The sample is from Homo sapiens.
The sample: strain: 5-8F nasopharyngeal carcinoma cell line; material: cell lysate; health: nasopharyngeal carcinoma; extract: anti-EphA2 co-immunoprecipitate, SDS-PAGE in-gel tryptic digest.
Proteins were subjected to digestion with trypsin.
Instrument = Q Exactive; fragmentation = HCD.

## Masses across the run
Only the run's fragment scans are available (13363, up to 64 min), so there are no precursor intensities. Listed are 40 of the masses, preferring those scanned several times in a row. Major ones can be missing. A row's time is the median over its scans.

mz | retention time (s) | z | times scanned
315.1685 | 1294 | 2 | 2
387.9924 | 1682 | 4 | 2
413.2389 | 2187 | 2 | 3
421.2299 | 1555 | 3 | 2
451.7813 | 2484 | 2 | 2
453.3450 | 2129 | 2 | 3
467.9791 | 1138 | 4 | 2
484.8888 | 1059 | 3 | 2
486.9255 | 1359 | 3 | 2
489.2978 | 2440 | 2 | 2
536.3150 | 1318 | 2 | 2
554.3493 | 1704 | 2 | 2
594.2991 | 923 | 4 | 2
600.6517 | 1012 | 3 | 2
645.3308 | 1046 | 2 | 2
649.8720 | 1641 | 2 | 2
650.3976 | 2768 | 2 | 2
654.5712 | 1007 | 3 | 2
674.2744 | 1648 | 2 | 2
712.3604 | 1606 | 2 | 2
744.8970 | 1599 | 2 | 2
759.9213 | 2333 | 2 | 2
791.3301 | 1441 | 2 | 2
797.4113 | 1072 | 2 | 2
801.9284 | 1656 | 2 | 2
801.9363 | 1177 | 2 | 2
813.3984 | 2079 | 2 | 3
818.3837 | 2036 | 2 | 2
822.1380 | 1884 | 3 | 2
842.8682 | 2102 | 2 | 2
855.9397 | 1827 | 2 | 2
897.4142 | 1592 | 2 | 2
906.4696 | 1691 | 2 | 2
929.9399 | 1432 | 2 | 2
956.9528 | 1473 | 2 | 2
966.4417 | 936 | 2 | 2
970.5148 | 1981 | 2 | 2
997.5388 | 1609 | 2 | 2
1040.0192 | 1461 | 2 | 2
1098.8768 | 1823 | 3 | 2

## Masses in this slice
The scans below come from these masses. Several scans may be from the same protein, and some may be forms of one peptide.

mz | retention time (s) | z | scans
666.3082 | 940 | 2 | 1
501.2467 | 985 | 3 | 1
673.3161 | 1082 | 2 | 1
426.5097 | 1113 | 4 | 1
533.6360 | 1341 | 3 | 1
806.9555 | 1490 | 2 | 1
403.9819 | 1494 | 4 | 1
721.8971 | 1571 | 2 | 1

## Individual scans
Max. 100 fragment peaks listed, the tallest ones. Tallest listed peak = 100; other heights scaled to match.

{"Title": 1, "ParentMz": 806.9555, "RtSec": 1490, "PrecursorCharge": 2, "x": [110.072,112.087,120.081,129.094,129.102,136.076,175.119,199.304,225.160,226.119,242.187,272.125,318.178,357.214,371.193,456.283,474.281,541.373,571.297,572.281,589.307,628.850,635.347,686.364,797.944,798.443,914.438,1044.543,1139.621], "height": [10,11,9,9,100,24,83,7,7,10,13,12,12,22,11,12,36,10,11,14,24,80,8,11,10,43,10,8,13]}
What each peak is: 175.119 (y1+ +R), 474.281 (y3+ +E(me)R), 589.307 (y4+ +D), 1044.543 (y8+), 628.850 (y10++ +VL), 686.364 (y11++ +D), 242.187 (b2+ +LK), 357.214 (b3+ +D), 456.283 (b4+ +V), 1139.621 (b10+), 571.297 (y4-H2O+), 572.281 (y4-NH3+), 914.438 (y7-NH3+), 225.160 (b2-NH3+), 797.944 (precursor-H2O++), 798.443 (precursor-NH3++), 112.087 (imm(R-NH3))
Best hit: LKDVLLQVDDE(me)RR
Reliability: 0.70
Other possibilities: LKDVLLQVDDER(me)R - 0.20

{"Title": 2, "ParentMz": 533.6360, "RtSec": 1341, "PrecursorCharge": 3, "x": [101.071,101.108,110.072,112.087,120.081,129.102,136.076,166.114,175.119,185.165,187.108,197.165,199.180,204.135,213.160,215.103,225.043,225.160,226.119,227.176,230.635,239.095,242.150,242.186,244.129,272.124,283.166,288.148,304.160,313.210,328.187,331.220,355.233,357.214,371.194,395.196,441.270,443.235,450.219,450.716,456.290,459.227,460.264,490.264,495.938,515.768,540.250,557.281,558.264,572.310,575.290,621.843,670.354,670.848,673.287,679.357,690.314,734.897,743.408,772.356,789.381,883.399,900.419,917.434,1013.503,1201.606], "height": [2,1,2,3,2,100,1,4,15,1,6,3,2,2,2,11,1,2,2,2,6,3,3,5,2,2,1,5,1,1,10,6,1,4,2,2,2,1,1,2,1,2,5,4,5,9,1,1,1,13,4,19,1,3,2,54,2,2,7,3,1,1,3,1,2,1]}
What each peak is: 175.119 (y1+ +R), 331.220 (y2+ +R), 166.114 (y2++), 460.264 (y3+ +E), 230.635 (y3++), 575.290 (y4+ +D), 288.148 (y4++), 690.314 (y5+ +D), 789.381 (y6+ +V), 395.196 (y6++), 459.227 (y7++ +Q), 515.768 (y8++ +L), 572.310 (y9++ +L), 621.843 (y10++ +V), 679.357 (y11++ +D), 743.408 (y12++ +K), 495.938 (y12+++), 242.186 (b2+ +LK), 357.214 (b3+ +D), 313.210 (y2-H2O+), 443.235 (y3-NH3+), 557.281 (y4-H2O+), 558.264 (y4-NH3+), 673.287 (y5-NH3+), 772.356 (y6-NH3+), 900.419 (y7-NH3+), 450.219 (y7-H2O++), 450.716 (y7-NH3++), 1013.503 (y8-NH3+), 670.354 (y11-H2O++), 670.848 (y11-NH3++), 734.897 (y12-NH3++), 225.160 (b2-NH3+), 185.165 (VL-CO internal), 187.108 (DV-CO internal), 199.180 (LL-CO internal), 213.160 (VL internal), 215.103 (DV internal), 227.176 (LL internal), 242.150 (LQ internal), 244.129 (KD internal), 328.187 (DVL internal), 355.233 (LLQ internal), 441.270 (DVLL internal), 101.071 (imm(Q)), 101.108 (imm(K)), 112.087 (imm(R-NH3))
Best hit: LKDVLLQVDDERR
Reliability: 0.99
Other possibilities: none

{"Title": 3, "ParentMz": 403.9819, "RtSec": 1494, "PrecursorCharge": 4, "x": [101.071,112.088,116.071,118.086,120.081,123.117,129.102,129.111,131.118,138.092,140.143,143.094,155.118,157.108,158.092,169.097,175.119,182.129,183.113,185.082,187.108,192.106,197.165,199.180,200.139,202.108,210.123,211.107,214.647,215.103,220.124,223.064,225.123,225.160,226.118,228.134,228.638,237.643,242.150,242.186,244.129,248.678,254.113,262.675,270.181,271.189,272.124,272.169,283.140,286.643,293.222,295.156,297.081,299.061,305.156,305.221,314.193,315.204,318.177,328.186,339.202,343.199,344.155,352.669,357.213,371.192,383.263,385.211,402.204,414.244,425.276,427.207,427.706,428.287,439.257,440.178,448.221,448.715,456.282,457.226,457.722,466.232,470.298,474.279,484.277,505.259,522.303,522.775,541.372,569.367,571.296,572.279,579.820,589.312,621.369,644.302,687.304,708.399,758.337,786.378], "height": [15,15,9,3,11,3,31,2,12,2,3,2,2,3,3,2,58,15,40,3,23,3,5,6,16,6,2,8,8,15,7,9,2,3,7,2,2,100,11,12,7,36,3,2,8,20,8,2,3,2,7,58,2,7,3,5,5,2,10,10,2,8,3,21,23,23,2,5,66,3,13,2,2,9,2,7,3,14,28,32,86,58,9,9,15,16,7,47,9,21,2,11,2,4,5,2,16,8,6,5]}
Compared with scan 2, the neutral mass is about 14.01 Da heavier. Shared peaks include that scan's b2+, b3+ and y1+. Shifted by that mass, divided by the ion's charge: that scan's y3+ to 474.279, y3++ to 237.643, y4++ to 295.156, y6++ to 402.204, y7++ to 466.232.
What each peak is: 175.119 (y1+ +R), 474.279 (y3+ +E(me)R), 237.643 (y3++), 295.156 (y4++ +D), 352.669 (y5++ +D), 402.204 (y6++ +V), 466.232 (y7++ +Q), 522.775 (y8++ +L), 242.186 (b2+ +LK), 357.213 (b3+ +D), 456.282 (b4+ +V), 569.367 (b5+ +L), 157.108 (y1-H2O+), 158.092 (y1-NH3+), 314.193 (y2-NH3+), 228.638 (y3-H2O++), 571.296 (y4-H2O+), 572.279 (y4-NH3+), 286.643 (y4-NH3++), 687.304 (y5-NH3+), 344.155 (y5-NH3++), 786.378 (y6-NH3+), 457.226 (y7-H2O++), 457.722 (y7-NH3++), 225.160 (b2-NH3+), 339.202 (b3-H2O+), 439.257 (b4-NH3+), 428.287 (a4+), 541.372 (a5+), 187.108 (DV-CO internal), 200.139 (QV-CO internal), 215.103 (DV internal), 228.134 (QV internal), 242.150 (LQ internal), 244.129 (KD internal), 328.186 (DVL internal), 343.199 (KDV internal), 101.071 (imm(Q)), 112.088 (imm(R-NH3))
Best hit: LKDVLLQVDDE(me)RR
Reliability: 0.85
Other possibilities: LKDVLLQVDDER(me)R - 0.05

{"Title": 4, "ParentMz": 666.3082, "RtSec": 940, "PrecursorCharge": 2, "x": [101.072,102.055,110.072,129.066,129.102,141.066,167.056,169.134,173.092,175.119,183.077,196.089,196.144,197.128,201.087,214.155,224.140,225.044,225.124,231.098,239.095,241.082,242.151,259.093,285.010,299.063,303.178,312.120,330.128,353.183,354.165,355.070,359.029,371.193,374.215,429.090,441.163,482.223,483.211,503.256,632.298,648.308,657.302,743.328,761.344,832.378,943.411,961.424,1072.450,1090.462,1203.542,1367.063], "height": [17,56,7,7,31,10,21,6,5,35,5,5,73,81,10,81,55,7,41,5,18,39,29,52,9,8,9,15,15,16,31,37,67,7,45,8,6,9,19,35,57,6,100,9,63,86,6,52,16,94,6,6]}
What each peak is: 175.119 (y1+ +R), 303.178 (y2+ +Q), 374.215 (y3+ +A), 503.256 (y4+ +E), 632.298 (y5+ +E), 761.344 (y6+ +E), 832.378 (y7+ +A), 961.424 (y8+ +E), 1090.462 (y9+ +E), 1203.542 (y10+ +L), 242.151 (b2+ +QL), 371.193 (b3+ +E), 743.328 (y6-H2O+), 943.411 (y8-H2O+), 1072.450 (y9-H2O+), 224.140 (b2-H2O+), 225.124 (b2-NH3+), 353.183 (b3-H2O+), 354.165 (b3-NH3+), 482.223 (b4-H2O+), 483.211 (b4-NH3+), 101.072 (a1+), 214.155 (a2+), 657.302 (precursor-H2O++), 173.092 (EA-CO internal), 183.077 (EA-H2O internal), 201.087 (EA internal), 231.098 (EE-CO internal), 241.082 (EE-H2O internal), 259.093 (EE internal), 312.120 (EEA-H2O internal), 330.128 (EEA internal), 102.055 (imm(E))
Best hit: QLEEAEEEAQR
Reliability: 0.99
Other possibilities: none

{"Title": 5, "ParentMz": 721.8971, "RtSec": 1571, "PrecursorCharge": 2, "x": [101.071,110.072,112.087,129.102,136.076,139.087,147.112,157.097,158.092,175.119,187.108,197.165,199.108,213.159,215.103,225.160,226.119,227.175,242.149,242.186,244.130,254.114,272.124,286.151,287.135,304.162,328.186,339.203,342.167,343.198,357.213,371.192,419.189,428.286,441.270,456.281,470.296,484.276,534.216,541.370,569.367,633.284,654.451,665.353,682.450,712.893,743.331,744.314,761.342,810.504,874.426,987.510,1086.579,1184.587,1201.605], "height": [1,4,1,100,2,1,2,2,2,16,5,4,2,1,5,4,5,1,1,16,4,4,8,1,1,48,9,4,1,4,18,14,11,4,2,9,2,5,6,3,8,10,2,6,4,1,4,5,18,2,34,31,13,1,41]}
Against scan 2, this peptide measures about 156.11 Da lighter. The peaks in common include scan 2's b2+, b3+ and y1+. Shifted by that mass, divided by the ion's charge: that scan's y3+ to 304.162 (y2+ here), y4+ to 419.189 (y3+ here), y5+ to 534.216 (y4+ here), y6+ to 633.284 (y5+ here), y12++ to 665.353 (y11++ here).
What each peak is: 175.119 (y1+ +R), 304.162 (y2+ +E), 419.189 (y3+ +D), 534.216 (y4+ +D), 633.284 (y5+ +V), 761.342 (y6+ +Q), 874.426 (y7+ +L), 987.510 (y8+ +L), 1086.579 (y9+ +V), 1201.605 (y10+ +D), 665.353 (y11++ +K), 242.186 (b2+ +LK), 357.213 (b3+ +D), 456.281 (b4+ +V), 569.367 (b5+ +L), 682.450 (b6+ +L), 810.504 (b7+ +Q), 158.092 (y1-NH3+), 286.151 (y2-H2O+), 287.135 (y2-NH3+), 743.331 (y6-H2O+), 744.314 (y6-NH3+), 1184.587 (y10-NH3+), 225.160 (b2-NH3+), 339.203 (b3-H2O+), 428.286 (a4+), 541.370 (a5+), 654.451 (a6+), 712.893 (precursor-H2O++), 187.108 (DV-CO internal), 213.159 (VL internal), 215.103 (DV internal), 227.175 (LL internal), 242.149 (LQ internal), 244.130 (KD internal), 328.186 (DVL internal), 343.198 (KDV internal), 441.270 (DVLL internal), 101.071 (imm(Q)), 112.087 (imm(R-NH3))
Best hit: LKDVLLQVDDER
Reliability: 0.99
Other possibilities: none

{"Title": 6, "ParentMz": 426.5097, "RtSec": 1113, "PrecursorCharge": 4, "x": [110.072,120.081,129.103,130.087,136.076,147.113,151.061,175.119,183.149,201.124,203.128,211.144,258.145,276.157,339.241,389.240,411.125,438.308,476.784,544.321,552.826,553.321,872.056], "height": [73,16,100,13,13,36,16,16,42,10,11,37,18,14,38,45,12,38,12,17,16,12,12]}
What each peak is: 147.113 (y1+ +K), 276.157 (y2+ +E), 389.240 (y3+ +L), 339.241 (b3+ +KPI), 438.308 (b4+ +V), 552.826 (b10++), 129.103 (y1-H2O+), 130.087 (y1-NH3+), 258.145 (y2-H2O+), 211.144 (b4-NH3++)
Best hit: KPIVPQKEPSPLLEK
Reliability: 0.90
Other possibilities: none

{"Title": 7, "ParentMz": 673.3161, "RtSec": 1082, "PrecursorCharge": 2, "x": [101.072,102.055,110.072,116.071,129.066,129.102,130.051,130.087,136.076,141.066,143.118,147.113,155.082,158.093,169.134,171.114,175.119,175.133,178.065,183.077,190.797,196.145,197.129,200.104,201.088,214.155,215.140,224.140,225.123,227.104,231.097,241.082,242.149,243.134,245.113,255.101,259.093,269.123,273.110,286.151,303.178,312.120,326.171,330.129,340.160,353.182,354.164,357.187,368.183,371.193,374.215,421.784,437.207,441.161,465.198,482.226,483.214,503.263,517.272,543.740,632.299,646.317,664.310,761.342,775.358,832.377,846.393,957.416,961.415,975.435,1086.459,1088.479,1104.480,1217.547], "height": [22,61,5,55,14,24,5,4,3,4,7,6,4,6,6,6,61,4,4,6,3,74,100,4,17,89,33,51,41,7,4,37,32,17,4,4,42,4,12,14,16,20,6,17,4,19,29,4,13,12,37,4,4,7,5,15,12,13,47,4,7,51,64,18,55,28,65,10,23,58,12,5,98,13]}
Against scan 4, the neutral mass is about 14.02 Da heavier. Shared peaks include that scan's b2+, b3+, y1+, y2+ and y3+. Moved by the same mass: that scan's y4+ to 517.272, y5+ to 646.317, y6+ to 775.358, y7+ to 846.393, y8+ to 975.435.
What each peak is: 175.119 (y1+ +R), 303.178 (y2+ +Q), 374.215 (y3+ +A), 517.272 (y4+ +E(me)), 646.317 (y5+ +E), 775.358 (y6+ +E), 846.393 (y7+ +A), 975.435 (y8+ +E), 1104.480 (y9+ +E), 1217.547 (y10+ +L), 242.149 (b2+ +QL), 371.193 (b3+ +E), 158.093 (y1-NH3+), 286.151 (y2-NH3+), 357.187 (y3-NH3+), 957.416 (y8-H2O+), 1086.459 (y9-H2O+), 543.740 (y9-H2O++), 224.140 (b2-H2O+), 225.123 (b2-NH3+), 353.182 (b3-H2O+), 354.164 (b3-NH3+), 482.226 (b4-H2O+), 483.214 (b4-NH3+), 101.072 (a1+), 214.155 (a2+), 664.310 (precursor-H2O++), 183.077 (EA-H2O internal), 200.104 (AQ internal), 201.088 (EA internal), 215.140 (LE-CO internal), 231.097 (EE-CO internal), 241.082 (EE-H2O internal), 243.134 (LE internal), 245.113 (EE(me)-CO internal), 259.093 (EE internal), 273.110 (EE(me) internal), 312.120 (EEA-H2O internal), 330.129 (EEA internal), 102.055 (imm(E))
Best hit: QLEEAEEE(me)AQR
Reliability: 0.65
Other possibilities: QLEEAEE(me)EAQR - 0.20

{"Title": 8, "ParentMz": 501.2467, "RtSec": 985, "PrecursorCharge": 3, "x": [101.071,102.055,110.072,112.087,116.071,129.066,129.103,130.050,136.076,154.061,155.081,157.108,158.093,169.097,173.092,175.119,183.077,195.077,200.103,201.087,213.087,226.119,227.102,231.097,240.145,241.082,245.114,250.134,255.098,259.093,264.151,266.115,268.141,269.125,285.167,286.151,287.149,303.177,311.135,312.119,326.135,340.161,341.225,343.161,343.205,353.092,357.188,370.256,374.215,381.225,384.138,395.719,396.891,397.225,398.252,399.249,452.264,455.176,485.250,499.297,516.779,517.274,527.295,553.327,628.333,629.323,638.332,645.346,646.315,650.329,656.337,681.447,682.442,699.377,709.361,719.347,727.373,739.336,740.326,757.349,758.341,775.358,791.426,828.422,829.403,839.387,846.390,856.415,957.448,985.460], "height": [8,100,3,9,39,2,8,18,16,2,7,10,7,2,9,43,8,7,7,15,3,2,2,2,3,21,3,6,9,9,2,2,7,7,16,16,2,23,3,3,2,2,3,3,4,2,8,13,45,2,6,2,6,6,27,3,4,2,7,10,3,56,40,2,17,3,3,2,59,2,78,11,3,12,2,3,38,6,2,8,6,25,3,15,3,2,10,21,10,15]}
Against scan 4, the neutral mass is about 170.12 Da heavier. Recurring here: that scan's y1+, y2+ and y3+.
What each peak is: 175.119 (y1+ +R), 303.177 (y2+ +Q), 374.215 (y3+ +A), 517.274 (y4+ +E(me)), 646.315 (y5+ +E), 775.358 (y6+ +E), 846.390 (y7+ +A), 285.167 (b2+ +RQ), 398.252 (b3+ +L), 527.295 (b4+ +E), 264.151 (b4++), 656.337 (b5+ +E), 727.373 (b6+ +A), 856.415 (b7+ +E), 985.460 (b8+ +E), 157.108 (y1-H2O+), 158.093 (y1-NH3+), 286.151 (y2-NH3+), 357.188 (y3-NH3+), 250.134 (y4-H2O++), 757.349 (y6-H2O+), 268.141 (b2-NH3+), 381.225 (b3-NH3+), 638.332 (b5-H2O+), 709.361 (b6-H2O+), 839.387 (b7-NH3+), 370.256 (a3+), 499.297 (a4+), 699.377 (a6+), 828.422 (a7+), 173.092 (EA-CO internal), 183.077 (EA-H2O internal), 200.103 (AQ internal), 201.087 (EA internal), 231.097 (EE-CO internal), 241.082 (EE-H2O internal), 259.093 (EE internal), 343.161 (E(me)AQ internal), 101.071 (imm(Q)), 102.055 (imm(E)), 112.087 (imm(R-NH3))
Best hit: RQLEEAEEE(me)AQR
Reliability: 0.90
Other possibilities: none

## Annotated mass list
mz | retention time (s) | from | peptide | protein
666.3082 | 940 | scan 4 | QLEEAEEEAQR | MYH9
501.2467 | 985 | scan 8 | RQLEEAEEE(me)AQR | MYH9
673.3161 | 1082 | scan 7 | QLEEAEEE(me)AQR (site uncertain) | MYH9
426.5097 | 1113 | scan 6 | KPIVPQKEPSPLLEK | PBRM1
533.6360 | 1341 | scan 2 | LKDVLLQVDDERR | MYH9
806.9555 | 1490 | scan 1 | LKDVLLQVDDE(me)RR (site uncertain) | MYH9
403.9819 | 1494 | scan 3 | LKDVLLQVDDE(me)RR (site uncertain) | MYH9
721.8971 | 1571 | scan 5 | LKDVLLQVDDER | MYH9

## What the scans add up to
- Scans 1, 2, 3, 4, 5, 7 and 8: 4 peptides of Myosin-9 (MYH9, P35579). These scans cover residues 1844-1856 and 1877-1888 of its 1960 residues.